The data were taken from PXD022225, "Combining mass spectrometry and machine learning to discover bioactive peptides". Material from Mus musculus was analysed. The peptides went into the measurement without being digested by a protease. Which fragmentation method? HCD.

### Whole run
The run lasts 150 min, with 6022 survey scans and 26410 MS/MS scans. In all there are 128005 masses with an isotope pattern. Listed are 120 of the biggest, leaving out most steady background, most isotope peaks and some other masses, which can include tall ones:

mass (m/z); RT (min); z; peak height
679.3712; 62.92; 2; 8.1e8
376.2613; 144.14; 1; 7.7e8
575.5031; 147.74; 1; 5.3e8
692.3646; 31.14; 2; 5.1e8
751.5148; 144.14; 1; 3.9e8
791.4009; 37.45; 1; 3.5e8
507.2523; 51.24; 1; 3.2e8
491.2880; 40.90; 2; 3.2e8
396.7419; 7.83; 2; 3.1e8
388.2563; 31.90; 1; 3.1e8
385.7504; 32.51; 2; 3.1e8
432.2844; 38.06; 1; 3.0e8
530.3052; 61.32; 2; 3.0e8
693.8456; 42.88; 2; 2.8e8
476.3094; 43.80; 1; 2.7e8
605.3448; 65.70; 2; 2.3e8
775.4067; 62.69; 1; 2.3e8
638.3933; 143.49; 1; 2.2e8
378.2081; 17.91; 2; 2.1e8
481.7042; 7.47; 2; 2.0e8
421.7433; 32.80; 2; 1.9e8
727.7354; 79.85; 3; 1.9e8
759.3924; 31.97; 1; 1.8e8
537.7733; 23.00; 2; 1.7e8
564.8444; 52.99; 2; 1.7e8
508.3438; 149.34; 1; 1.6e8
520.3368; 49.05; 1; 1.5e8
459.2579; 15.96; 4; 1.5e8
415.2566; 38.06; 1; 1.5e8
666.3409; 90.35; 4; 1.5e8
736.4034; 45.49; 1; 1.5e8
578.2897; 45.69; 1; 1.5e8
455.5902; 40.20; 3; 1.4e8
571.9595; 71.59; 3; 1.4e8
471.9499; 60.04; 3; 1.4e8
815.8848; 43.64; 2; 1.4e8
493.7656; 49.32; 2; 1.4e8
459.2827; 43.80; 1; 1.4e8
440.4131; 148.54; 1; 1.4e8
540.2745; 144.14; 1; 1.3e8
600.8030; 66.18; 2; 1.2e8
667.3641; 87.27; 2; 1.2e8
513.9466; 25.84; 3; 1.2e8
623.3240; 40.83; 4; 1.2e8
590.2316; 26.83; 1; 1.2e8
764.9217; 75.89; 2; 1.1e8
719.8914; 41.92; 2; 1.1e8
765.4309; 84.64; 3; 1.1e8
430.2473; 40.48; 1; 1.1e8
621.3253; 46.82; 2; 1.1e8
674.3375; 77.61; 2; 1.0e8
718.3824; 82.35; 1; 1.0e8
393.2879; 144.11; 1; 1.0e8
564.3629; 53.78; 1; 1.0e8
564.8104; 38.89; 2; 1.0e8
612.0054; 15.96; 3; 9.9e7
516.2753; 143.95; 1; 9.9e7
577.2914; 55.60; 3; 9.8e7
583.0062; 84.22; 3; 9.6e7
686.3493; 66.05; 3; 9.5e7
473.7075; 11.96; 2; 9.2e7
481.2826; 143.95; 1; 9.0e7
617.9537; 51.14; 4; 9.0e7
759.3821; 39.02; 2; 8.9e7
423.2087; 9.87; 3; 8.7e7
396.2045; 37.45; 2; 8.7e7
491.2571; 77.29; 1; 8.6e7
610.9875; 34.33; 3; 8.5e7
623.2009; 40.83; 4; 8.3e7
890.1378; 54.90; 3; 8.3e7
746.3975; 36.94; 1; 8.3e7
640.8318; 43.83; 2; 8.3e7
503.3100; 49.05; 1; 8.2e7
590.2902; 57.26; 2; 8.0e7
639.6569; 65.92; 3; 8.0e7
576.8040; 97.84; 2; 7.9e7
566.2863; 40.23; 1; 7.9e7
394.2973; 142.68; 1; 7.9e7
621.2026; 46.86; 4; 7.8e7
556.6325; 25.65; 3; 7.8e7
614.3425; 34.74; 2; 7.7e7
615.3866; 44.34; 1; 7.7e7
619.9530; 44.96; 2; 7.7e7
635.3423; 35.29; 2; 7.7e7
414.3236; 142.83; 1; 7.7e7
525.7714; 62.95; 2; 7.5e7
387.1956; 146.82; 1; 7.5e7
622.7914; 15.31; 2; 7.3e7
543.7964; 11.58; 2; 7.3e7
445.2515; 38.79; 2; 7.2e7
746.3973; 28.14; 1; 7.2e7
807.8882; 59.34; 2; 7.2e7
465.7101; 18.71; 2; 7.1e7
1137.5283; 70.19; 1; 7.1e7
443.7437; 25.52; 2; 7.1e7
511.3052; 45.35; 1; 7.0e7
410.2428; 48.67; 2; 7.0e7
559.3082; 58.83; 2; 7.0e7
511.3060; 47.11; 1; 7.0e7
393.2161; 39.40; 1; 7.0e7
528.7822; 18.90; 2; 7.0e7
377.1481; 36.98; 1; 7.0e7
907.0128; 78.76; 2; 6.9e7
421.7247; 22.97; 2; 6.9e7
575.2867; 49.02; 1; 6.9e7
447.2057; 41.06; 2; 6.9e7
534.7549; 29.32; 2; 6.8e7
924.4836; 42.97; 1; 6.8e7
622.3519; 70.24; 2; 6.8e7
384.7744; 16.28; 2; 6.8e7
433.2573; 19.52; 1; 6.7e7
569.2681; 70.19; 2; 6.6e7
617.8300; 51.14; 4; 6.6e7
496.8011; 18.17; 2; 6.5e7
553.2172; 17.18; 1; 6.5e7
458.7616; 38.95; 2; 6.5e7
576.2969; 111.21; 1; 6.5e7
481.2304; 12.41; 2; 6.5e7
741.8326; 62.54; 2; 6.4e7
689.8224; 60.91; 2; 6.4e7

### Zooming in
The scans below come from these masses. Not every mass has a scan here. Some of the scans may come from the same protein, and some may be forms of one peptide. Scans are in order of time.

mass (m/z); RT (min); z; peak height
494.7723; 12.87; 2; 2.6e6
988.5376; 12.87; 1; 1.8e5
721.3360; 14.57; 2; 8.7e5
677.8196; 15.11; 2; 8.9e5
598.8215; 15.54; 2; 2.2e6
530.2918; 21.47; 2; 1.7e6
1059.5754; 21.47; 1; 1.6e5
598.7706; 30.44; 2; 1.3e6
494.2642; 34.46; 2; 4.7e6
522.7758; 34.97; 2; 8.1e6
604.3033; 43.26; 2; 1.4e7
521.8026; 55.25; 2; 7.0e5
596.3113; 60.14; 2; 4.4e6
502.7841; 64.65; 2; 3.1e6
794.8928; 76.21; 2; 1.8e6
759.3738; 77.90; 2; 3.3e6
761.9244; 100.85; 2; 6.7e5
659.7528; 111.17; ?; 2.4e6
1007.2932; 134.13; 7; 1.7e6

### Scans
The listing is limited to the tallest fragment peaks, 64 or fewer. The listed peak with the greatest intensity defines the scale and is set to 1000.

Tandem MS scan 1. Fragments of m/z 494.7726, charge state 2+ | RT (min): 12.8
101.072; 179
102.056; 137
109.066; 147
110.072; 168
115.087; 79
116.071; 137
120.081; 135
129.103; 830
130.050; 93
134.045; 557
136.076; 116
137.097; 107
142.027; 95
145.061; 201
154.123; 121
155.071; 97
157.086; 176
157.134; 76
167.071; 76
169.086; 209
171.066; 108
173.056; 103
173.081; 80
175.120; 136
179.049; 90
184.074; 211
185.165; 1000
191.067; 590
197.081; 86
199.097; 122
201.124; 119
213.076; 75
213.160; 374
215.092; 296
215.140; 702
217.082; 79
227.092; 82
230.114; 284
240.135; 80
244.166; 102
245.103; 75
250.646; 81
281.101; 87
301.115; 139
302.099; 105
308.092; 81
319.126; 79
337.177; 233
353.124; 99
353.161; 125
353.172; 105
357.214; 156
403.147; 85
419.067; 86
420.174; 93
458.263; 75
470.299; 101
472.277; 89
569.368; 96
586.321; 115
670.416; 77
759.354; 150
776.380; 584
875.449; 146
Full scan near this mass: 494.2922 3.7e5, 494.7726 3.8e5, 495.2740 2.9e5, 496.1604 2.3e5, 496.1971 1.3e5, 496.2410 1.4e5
Peaks accounted for: 134.045 y1; 191.067 y2; 319.126 y3; 420.174 y4; 776.380 y7; 875.449 y8; 213.160 b2; 470.299 b4; 569.368 b5; 670.416 b6; 173.056 y2-H2O; 301.115 y3-H2O; 302.099 y3-NH3; 403.147 y4-NH3; 759.354 y7-NH3; 185.165 a2; 357.214 int VKE; 458.263 int KEVT; 101.072 imm. Q; 102.056 imm. E
Top hit: IVKEVTQGD
Reliability: 99%

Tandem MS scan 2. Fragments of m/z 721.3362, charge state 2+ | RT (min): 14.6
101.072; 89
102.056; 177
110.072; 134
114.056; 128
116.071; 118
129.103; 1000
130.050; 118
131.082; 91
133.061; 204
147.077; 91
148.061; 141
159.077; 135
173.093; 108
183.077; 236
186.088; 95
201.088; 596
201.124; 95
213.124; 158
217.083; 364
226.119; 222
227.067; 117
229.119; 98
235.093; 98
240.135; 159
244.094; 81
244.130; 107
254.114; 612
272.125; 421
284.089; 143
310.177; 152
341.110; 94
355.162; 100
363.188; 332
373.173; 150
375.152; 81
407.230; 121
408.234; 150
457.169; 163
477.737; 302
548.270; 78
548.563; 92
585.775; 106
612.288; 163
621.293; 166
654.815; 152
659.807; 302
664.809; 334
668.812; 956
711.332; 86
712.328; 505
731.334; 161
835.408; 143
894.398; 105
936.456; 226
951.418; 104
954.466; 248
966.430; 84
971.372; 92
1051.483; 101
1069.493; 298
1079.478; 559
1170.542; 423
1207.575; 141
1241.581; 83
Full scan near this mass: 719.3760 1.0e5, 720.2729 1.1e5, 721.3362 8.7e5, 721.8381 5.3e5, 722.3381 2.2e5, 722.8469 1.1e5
Peaks accounted for: 235.093 y2; 363.188 y3; 548.270 y5; 711.332 y6; 954.466 y8; 477.737 y8²⁺; 1069.493 y9; 1170.542 y10; 585.775 y10²⁺; 1241.581 y11; 621.293 y11²⁺; 664.809 y12²⁺; 114.056 b1; 201.088 b2; 272.125 b3; 373.173 b4; 731.334 b7; 894.398 b8; 951.418 b9; 1079.478 b10; 1207.575 b11; 668.812 b12²⁺; 217.083 y2-H2O; 936.456 y8-H2O; 1051.483 y9-H2O; 612.288 y11-H2O²⁺; 183.077 b2-H2O; 254.114 b3-H2O; 355.162 b4-H2O; 659.807 b12-H2O²⁺; 173.093 a2; 244.130 a3; 712.328 precursor-H2O²⁺; 131.082 int SA-CO; 159.077 int SA; 186.088 int GQ; 375.152 int SATD; 101.072 imm. Q; 102.056 imm. E
Top hit: [Acetyl]-ASATDSRYGQKES
Reliability: 99%

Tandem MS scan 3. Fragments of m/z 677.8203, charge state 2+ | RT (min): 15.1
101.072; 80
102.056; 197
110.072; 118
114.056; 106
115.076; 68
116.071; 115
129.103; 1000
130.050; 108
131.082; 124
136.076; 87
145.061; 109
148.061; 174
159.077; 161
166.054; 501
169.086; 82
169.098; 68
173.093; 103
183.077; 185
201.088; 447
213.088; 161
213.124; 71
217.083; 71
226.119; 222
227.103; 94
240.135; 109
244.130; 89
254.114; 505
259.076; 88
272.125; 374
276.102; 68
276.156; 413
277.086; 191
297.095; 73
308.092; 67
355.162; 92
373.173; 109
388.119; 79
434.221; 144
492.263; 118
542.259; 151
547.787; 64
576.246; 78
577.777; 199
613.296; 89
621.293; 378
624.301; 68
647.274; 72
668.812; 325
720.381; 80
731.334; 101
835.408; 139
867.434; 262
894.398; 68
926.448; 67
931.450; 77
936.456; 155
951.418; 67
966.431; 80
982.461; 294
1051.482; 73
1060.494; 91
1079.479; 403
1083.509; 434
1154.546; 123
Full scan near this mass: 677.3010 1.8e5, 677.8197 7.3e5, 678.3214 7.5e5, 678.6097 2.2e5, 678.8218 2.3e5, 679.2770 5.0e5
Compared with scan 2, the neutral mass is about 87.03 Da lighter. The peaks in common include scan 2's b1, b2, b3, b4, b7, b8, b9 and b10. Shifted by that mass, divided by the ion's charge: that scan's y2 to 148.061 (y1 here), y3 to 276.156 (y2 here), y6 to 624.301 (y5 here), y8 to 867.434 (y7 here), y8²⁺ to 434.221 (y7²⁺ here).
Peaks accounted for: 148.061 y1; 276.156 y2; 624.301 y5; 867.434 y7; 434.221 y7²⁺; 982.461 y8; 1083.509 y9; 542.259 y9²⁺; 1154.546 y10; 577.777 y10²⁺; 621.293 y11²⁺; 114.056 b1; 201.088 b2; 272.125 b3; 373.173 b4; 731.334 b7; 894.398 b8; 951.418 b9; 1079.479 b10; 130.050 y1-H2O; 183.077 b2-H2O; 254.114 b3-H2O; 355.162 b4-H2O; 173.093 a2; 244.130 a3; 1051.482 a10; 668.812 precursor-H2O²⁺; 131.082 int SA-CO; 159.077 int SA; 217.083 int TD; 101.072 imm. Q; 102.056 imm. E; 136.076 imm. Y
Top hit: [Acetyl]-ASATDSRYGQKE
Reliability: 99%

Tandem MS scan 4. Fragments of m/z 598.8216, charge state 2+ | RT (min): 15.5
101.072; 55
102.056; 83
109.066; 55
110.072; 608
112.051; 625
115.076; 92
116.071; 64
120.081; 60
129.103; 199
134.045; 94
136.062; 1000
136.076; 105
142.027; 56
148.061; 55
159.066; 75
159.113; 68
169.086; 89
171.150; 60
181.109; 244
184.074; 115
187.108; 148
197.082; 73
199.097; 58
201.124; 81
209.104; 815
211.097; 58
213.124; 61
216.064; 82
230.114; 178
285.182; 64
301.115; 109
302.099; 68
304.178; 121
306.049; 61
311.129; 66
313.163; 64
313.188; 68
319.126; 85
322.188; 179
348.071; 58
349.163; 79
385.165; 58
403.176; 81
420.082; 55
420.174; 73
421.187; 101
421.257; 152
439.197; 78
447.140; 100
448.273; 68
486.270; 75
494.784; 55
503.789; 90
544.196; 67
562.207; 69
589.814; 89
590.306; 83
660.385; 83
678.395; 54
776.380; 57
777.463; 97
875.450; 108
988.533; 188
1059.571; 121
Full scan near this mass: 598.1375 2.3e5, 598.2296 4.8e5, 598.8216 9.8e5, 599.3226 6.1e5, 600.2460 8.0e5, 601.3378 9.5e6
Against scan 1, this peptide measures about 208.10 Da heavier. Shared peaks include that scan's y1, y3, y4, y7 and y8. Moved by the same mass: that scan's b2 to 421.257 (b4 here), b4 to 678.395 (b6 here), b5 to 777.463 (b7 here).
Peaks accounted for: 134.045 y1; 319.126 y3; 420.174 y4; 776.380 y7; 875.450 y8; 988.533 y9; 1059.571 y10; 209.104 b2; 322.188 b3; 421.257 b4; 678.395 b6; 777.463 b7; 503.789 b9²⁺; 301.115 y3-H2O; 302.099 y3-NH3; 304.178 b3-H2O; 660.385 b6-H2O; 494.784 b9-H2O²⁺; 181.109 a2; 589.814 precursor-H2O²⁺; 590.306 precursor-NH3²⁺; 201.124 int VT; 230.114 int TQ; 101.072 imm. Q; 102.056 imm. E; 110.072 imm. H
Top hit: HAIVKEVTQGD
Reliability: 99%

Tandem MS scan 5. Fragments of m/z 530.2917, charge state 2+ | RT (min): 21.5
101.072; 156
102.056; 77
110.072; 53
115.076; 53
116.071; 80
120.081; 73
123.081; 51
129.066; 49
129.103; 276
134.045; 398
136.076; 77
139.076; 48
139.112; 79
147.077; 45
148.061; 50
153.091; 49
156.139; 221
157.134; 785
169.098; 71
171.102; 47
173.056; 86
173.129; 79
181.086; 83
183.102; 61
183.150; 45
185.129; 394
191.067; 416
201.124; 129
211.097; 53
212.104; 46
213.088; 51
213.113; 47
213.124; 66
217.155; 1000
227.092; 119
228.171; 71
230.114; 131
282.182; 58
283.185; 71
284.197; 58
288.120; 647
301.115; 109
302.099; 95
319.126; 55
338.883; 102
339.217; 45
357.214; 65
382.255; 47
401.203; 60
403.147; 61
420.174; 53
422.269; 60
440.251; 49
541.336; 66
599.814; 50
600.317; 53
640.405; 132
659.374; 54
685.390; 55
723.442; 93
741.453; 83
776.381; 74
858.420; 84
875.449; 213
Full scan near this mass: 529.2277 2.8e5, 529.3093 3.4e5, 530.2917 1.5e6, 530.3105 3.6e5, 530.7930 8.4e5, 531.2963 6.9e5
Compared with scan 1, this peptide measures about 71.04 Da heavier. The peaks in common include that scan's y1, y2, y3, y4, y7 and y8. Shifted by that mass: scan 1's b2 to 284.197 (b3 here), b4 to 541.336 (b5 here), b5 to 640.405 (b6 here), b6 to 741.453 (b7 here).
Peaks accounted for: 134.045 y1; 191.067 y2; 319.126 y3; 420.174 y4; 776.381 y7; 875.449 y8; 185.129 b2; 284.197 b3; 541.336 b5; 640.405 b6; 741.453 b7; 173.056 y2-H2O; 301.115 y3-H2O; 302.099 y3-NH3; 403.147 y4-NH3; 858.420 y8-NH3; 723.442 b7-H2O; 157.134 a2; 357.214 int VKE; 101.072 imm. Q; 102.056 imm. E
Top hit: AIVKEVTQGD
Reliability: 99%

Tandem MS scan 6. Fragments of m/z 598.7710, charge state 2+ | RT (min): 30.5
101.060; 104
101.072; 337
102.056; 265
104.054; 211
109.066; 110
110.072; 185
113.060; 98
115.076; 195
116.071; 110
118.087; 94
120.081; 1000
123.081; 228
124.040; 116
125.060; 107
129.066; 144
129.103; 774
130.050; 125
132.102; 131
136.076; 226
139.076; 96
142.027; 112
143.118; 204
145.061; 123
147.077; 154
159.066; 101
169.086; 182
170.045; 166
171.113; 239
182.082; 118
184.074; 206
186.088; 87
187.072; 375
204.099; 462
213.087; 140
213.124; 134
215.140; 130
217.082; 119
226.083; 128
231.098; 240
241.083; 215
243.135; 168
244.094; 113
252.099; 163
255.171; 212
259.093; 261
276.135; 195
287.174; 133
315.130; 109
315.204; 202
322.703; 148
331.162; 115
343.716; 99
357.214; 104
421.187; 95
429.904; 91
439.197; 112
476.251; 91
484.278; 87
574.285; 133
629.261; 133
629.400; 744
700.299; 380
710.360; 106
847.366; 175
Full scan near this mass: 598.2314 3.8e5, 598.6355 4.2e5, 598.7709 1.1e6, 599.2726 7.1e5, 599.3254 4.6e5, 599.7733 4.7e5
Peaks accounted for: 204.099 y2; 259.093 b2; 186.088 y2-H2O; 187.072 y2-NH3; 315.130 y3-NH3; 241.083 b2-H2O; 629.261 b5-H2O; 700.299 b6-H2O; 847.366 b7-H2O; 102.056 a1; 231.098 a2; 476.251 int KEAF; 101.072 imm. Q; 104.054 imm. M; 120.081 imm. F
Top hit: EEMKEAFQNA
Reliability: 60%

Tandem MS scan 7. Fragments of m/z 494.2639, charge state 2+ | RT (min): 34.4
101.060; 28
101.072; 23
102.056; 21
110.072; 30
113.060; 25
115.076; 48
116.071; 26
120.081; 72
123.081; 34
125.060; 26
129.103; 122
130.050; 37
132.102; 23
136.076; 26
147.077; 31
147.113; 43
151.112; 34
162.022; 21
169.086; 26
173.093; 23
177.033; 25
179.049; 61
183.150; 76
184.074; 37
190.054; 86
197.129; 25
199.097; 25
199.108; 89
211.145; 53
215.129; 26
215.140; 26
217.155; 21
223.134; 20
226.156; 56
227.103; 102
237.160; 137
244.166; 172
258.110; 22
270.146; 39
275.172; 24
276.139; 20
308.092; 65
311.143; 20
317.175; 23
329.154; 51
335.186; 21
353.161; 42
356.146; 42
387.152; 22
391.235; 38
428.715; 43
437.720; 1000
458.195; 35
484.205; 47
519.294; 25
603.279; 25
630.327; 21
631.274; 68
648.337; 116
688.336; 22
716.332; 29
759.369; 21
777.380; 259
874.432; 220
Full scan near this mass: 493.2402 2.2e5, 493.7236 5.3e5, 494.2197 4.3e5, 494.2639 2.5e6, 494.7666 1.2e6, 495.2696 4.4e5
Peaks accounted for: 147.113 y1; 244.166 y2; 391.235 y3; 519.294 y4; 648.337 y5; 777.380 y6; 874.432 y7; 437.720 y7²⁺; 211.145 b2; 129.103 y1-H2O; 226.156 y2-H2O; 630.327 y5-H2O; 759.369 y6-H2O; 428.715 y7-H2O²⁺; 183.150 a2; 199.108 int PE-CO; 227.103 int PE; 258.110 int EQ; 356.146 int PEE; 387.152 int EEQ; 484.205 int PEEQ; 631.274 int PEEQF; 101.072 imm. Q; 102.056 imm. E; 120.081 imm. F
Top hit: LPEEQFPK
Reliability: 99%

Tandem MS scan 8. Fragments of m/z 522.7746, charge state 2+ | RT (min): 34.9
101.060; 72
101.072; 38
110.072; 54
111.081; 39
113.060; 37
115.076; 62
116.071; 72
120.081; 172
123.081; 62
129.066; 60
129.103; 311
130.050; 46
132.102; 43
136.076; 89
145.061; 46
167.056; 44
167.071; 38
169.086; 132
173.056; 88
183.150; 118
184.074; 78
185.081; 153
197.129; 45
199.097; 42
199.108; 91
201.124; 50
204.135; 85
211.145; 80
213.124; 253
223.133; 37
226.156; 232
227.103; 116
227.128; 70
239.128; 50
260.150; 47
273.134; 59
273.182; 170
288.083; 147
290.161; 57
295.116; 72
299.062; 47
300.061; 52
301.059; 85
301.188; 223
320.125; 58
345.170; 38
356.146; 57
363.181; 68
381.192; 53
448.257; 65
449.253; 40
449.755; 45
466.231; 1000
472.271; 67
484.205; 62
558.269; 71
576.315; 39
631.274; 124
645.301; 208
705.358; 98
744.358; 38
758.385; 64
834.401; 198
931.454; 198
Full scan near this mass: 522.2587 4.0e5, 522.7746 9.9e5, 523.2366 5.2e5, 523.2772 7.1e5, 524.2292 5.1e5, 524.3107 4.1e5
Compared with scan 7, this peptide measures about 57.02 Da heavier. Recurring here: that scan's b2. Moved by the same mass: that scan's y1 to 204.135 (y2 here), y2 to 301.188 (y3 here), y3 to 448.257 (y4 here), y4 to 576.315 (y5 here), y5 to 705.358 (y6 here).
Peaks accounted for: 204.135 y2; 301.188 y3; 448.257 y4; 576.315 y5; 705.358 y6; 834.401 y7; 931.454 y8; 466.231 y8²⁺; 211.145 b2; 744.358 b6; 183.150 a2; 356.146 int PEE; 484.205 int PEEQ; 631.274 int PEEQF; 101.072 imm. Q; 120.081 imm. F
Top hit: LPEEQFPKG
Reliability: 99%

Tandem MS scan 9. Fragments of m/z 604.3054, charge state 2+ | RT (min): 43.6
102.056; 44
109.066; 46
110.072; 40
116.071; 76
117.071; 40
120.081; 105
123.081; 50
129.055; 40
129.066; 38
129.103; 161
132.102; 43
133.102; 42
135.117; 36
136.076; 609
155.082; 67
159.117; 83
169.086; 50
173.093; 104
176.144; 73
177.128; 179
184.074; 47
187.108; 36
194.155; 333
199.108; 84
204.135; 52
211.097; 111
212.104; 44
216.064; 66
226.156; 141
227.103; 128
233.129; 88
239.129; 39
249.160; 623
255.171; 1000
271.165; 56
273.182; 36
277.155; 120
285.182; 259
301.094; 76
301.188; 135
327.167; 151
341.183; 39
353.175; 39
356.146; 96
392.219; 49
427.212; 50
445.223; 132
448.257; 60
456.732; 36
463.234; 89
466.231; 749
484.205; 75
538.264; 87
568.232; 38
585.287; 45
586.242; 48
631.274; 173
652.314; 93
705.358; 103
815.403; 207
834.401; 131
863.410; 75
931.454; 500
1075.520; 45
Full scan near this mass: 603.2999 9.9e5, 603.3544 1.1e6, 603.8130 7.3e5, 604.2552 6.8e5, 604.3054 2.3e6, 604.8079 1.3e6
Compared with scan 8, this peptide measures about 163.06 Da heavier. Recurring here: that scan's y2, y3, y4, y6, y7, y8 and y8²⁺.
Peaks accounted for: 204.135 y2; 301.188 y3; 448.257 y4; 705.358 y6; 834.401 y7; 931.454 y8; 466.231 y8²⁺; 277.155 b2; 187.108 y2-NH3; 249.160 a2; 356.146 int PEE; 484.205 int PEEQ; 631.274 int PEEQF; 102.056 imm. E; 120.081 imm. F; 136.076 imm. Y
Top hit: YLPEEQFPKG
Reliability: 95%

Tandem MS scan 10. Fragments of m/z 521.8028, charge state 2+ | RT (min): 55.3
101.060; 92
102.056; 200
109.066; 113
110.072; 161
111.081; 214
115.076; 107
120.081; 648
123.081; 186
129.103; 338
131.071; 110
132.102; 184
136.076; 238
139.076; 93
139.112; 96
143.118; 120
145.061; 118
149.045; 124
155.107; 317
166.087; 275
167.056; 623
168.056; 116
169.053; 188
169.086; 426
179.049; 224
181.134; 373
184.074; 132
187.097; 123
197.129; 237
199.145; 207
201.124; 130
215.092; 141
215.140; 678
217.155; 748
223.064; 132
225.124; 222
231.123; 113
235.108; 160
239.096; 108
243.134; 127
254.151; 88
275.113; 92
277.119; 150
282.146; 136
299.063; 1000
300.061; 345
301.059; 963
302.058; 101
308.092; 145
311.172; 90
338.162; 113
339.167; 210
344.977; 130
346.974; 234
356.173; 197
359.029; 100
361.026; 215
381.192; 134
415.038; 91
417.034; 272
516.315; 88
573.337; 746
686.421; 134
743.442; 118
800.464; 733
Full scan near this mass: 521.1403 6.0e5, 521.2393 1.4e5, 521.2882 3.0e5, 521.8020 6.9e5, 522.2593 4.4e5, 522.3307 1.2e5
Peaks accounted for: 132.102 y1; 516.315 y4; 573.337 y5; 686.421 y6; 743.442 y7; 800.464 y8; 243.134 b2; 225.124 b2-H2O; 282.146 b3-H2O; 339.167 b4-H2O; 102.056 a1; 215.140 a2
Top hit: ELGGLGERVL
Reliability: 99%

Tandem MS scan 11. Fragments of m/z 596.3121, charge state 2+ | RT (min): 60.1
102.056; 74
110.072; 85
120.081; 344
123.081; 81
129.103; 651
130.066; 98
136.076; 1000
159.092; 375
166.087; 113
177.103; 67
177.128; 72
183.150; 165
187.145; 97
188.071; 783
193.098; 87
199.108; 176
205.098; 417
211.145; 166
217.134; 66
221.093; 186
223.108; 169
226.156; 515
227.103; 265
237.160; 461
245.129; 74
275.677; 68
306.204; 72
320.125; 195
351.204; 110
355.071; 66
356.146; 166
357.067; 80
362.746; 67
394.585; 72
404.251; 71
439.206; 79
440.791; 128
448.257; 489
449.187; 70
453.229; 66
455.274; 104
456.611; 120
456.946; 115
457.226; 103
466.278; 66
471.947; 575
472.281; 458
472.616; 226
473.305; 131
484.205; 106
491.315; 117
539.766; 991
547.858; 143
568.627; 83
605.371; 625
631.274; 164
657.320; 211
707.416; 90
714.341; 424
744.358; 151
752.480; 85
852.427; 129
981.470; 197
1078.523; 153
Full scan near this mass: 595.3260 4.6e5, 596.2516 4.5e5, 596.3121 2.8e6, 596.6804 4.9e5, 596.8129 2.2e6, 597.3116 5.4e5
Relative to scan 8, this peptide measures about 147.08 Da heavier. The peaks in common include that scan's b2 and b6. Moved by the same mass: scan 8's y2 to 351.204 (y3 here), y3 to 448.257 (y4 here), y6 to 852.427 (y7 here), y7 to 981.470 (y8 here), y8 to 1078.523 (y9 here).
Peaks accounted for: 166.087 y1; 223.108 y2; 351.204 y3; 448.257 y4; 852.427 y7; 981.470 y8; 1078.523 y9; 539.766 y9²⁺; 211.145 b2; 744.358 b6; 205.098 y2-H2O; 183.150 a2; 356.146 int PEE; 484.205 int PEEQ; 631.274 int PEEQF; 102.056 imm. E; 120.081 imm. F
Top hit: LPEEQFPKGF
Reliability: 99%

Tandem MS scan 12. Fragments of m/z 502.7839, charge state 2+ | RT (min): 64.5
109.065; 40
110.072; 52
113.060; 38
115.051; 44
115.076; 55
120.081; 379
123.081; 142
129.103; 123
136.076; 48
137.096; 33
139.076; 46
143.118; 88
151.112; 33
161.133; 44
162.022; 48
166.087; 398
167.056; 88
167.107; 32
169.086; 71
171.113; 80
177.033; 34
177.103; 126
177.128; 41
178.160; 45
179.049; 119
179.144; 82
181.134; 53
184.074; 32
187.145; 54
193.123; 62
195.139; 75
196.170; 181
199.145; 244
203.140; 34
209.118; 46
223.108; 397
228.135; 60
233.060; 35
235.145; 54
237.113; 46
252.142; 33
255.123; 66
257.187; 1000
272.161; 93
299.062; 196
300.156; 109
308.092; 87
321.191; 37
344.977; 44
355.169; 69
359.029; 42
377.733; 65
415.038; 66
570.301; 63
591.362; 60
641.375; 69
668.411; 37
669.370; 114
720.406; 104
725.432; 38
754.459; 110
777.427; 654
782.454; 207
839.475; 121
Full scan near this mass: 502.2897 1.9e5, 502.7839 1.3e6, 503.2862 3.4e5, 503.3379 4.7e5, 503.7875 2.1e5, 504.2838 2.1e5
Peaks accounted for: 166.087 y1; 223.108 y2; 591.362 y5; 720.406 y6; 777.427 y7; 115.051 b2; 228.135 b3; 570.301 b6; 669.370 b7; 782.454 b8; 839.475 b9; 641.375 a7; 754.459 a8; 300.156 int LGE; 120.081 imm. F
Top hit: GGLGERVLGF
Reliability: 99%

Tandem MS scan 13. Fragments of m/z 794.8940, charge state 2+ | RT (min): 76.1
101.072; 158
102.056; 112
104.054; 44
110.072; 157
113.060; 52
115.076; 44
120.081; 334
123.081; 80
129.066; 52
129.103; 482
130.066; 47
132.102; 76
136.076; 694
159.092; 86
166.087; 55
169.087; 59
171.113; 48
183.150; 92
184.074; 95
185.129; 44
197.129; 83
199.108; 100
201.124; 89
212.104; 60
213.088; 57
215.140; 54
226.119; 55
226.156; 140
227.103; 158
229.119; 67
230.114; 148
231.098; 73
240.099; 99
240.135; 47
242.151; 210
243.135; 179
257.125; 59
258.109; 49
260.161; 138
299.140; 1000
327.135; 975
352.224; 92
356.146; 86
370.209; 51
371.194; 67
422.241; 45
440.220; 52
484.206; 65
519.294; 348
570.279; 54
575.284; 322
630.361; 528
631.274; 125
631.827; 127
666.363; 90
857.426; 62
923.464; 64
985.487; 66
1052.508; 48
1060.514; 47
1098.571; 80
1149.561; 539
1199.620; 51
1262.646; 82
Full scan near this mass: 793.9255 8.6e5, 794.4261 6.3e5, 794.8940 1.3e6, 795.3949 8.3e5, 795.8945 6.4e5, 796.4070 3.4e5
Peaks accounted for: 422.241 y4; 519.294 y5; 666.363 y6; 923.464 y8; 1052.508 y9; 1149.561 y10; 575.284 y10²⁺; 1262.646 y11; 631.827 y11²⁺; 327.135 b2; 440.220 b3; 299.140 a2; 199.108 int PE-CO; 226.156 int PK; 227.103 int PE; 230.114 int EQ-CO; 240.099 int EQ-H2O; 258.109 int EQ; 356.146 int PEE; 484.206 int PEEQ; 631.274 int PEEQF; 101.072 imm. Q; 102.056 imm. E; 120.081 imm. F; 136.076 imm. Y
Top hit: YYLPEEQFPKGFA
Reliability: 99%

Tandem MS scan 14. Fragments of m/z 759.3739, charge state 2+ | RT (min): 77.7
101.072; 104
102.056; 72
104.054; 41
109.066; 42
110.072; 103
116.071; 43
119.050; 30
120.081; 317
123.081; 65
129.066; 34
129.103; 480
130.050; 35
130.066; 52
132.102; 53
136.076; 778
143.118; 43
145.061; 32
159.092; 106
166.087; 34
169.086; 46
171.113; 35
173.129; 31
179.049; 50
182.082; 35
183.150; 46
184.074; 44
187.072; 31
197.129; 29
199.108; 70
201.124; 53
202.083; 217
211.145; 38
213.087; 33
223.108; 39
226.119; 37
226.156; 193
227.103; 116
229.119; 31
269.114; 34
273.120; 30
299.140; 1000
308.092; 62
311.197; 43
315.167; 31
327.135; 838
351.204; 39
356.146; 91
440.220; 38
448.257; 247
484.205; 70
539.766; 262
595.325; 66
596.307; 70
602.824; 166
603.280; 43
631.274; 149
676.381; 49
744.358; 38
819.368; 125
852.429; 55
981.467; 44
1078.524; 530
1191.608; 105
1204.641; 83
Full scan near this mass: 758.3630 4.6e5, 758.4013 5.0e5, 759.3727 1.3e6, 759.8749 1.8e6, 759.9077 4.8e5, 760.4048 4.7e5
Compared with scan 13, the neutral mass is about 71.04 Da lighter. Shared peaks include scan 13's b2 and b3. Moved by the same mass: that scan's y4 to 351.204 (y3 here), y5 to 448.257 (y4 here), y6 to 595.325 (y5 here), y8 to 852.429 (y7 here), y9 to 981.467 (y8 here).
Peaks accounted for: 166.087 y1; 223.108 y2; 351.204 y3; 448.257 y4; 595.325 y5; 852.429 y7; 981.467 y8; 1078.524 y9; 539.766 y9²⁺; 1191.608 y10; 596.307 y10²⁺; 327.135 b2; 440.220 b3; 299.140 a2; 183.150 int LP-CO; 199.108 int PE-CO; 211.145 int LP; 226.156 int PK; 227.103 int PE; 356.146 int PEE; 484.205 int PEEQ; 631.274 int PEEQF; 101.072 imm. Q; 102.056 imm. E; 120.081 imm. F; 136.076 imm. Y
Top hit: YYLPEEQFPKGF
Reliability: 99%

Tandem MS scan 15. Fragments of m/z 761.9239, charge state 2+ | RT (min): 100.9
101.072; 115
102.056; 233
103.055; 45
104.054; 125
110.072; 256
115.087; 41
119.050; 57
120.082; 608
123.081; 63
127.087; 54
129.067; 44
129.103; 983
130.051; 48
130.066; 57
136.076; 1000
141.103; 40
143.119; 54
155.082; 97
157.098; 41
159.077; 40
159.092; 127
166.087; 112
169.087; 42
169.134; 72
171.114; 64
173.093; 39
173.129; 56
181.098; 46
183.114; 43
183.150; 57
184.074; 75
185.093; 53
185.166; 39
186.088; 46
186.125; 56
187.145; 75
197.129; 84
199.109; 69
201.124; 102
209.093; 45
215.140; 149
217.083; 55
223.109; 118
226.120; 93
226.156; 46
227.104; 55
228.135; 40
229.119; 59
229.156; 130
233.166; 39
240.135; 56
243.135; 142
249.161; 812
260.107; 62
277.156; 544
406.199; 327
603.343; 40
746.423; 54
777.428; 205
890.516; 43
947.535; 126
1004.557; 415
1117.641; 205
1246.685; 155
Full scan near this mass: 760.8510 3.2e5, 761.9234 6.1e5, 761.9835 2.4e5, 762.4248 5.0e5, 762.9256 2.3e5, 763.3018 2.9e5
Relative to scan 12, this peptide measures about 518.28 Da heavier. The peaks in common include that scan's y1, y2 and y7.
Peaks accounted for: 166.087 y1; 223.109 y2; 777.428 y7; 890.516 y8; 947.535 y9; 1004.557 y10; 1117.641 y11; 1246.685 y12; 277.156 b2; 406.199 b3; 249.161 a2; 143.119 int LG-CO; 171.114 int LG; 215.140 int LE-CO; 228.135 int LGG; 243.135 int LE; 102.056 imm. E; 120.082 imm. F; 136.076 imm. Y
Top hit: YLELGGLGERVLGF
Reliability: 90%
Alternative assignments: YIELGGLGERVLGF (5%)
I/L variants: identical fragment masses.

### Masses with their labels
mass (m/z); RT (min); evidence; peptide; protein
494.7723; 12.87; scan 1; IVKEVTQGD; Nefm
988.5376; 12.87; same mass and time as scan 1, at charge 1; IVKEVTQGD; Nefm
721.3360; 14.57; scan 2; [Acetyl]-ASATDSRYGQKES; Rab3a
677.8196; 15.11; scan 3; [Acetyl]-ASATDSRYGQKE; Rab3a
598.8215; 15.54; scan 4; HAIVKEVTQGD; Nefm
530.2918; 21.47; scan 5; AIVKEVTQGD; Nefm
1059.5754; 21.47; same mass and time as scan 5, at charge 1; AIVKEVTQGD; Nefm
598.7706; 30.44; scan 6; EEMKEAFQNA (uncertain); Atp1a3, if the peptide is right
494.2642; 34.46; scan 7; LPEEQFPK; Atp1a3
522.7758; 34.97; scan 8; LPEEQFPKG; Atp1a3
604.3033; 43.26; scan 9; YLPEEQFPKG; Atp1a3
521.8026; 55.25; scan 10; ELGGLGERVL; Atp1a3 (or a close relative)
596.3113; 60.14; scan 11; LPEEQFPKGF; Atp1a3
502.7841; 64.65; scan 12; GGLGERVLGF; Atp1a3 (or a close relative)
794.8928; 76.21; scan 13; YYLPEEQFPKGFA; Atp1a3
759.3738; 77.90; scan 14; YYLPEEQFPKGF; Atp1a3
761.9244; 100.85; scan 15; YLELGGLGERVLGF; Atp1a3 (or a close relative)
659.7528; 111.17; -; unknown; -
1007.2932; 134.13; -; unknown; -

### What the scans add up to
- Scans 1, 4 and 5: 3 peptides of Neurofilament medium polypeptide (Nefm, P08553). These scans cover residues 838-848 of its 848 residues.
- Scans 2 and 3: 2 peptides of Ras-related protein Rab-3A (Rab3a, P63011). These scans cover residues 2-14 of its 220 residues.
- Scans 7, 8, 9, 10, 11, 12, 13, 14 and 15: 9 peptides of Sodium/potassium-transporting ATPase subunit alpha-3 (Atp1a3, Q6PIC6). These scans cover residues 532-545 and 548-560 of its 1013 residues. 3 of the peptides could also come from a close relative. Scan 6 may belong here too.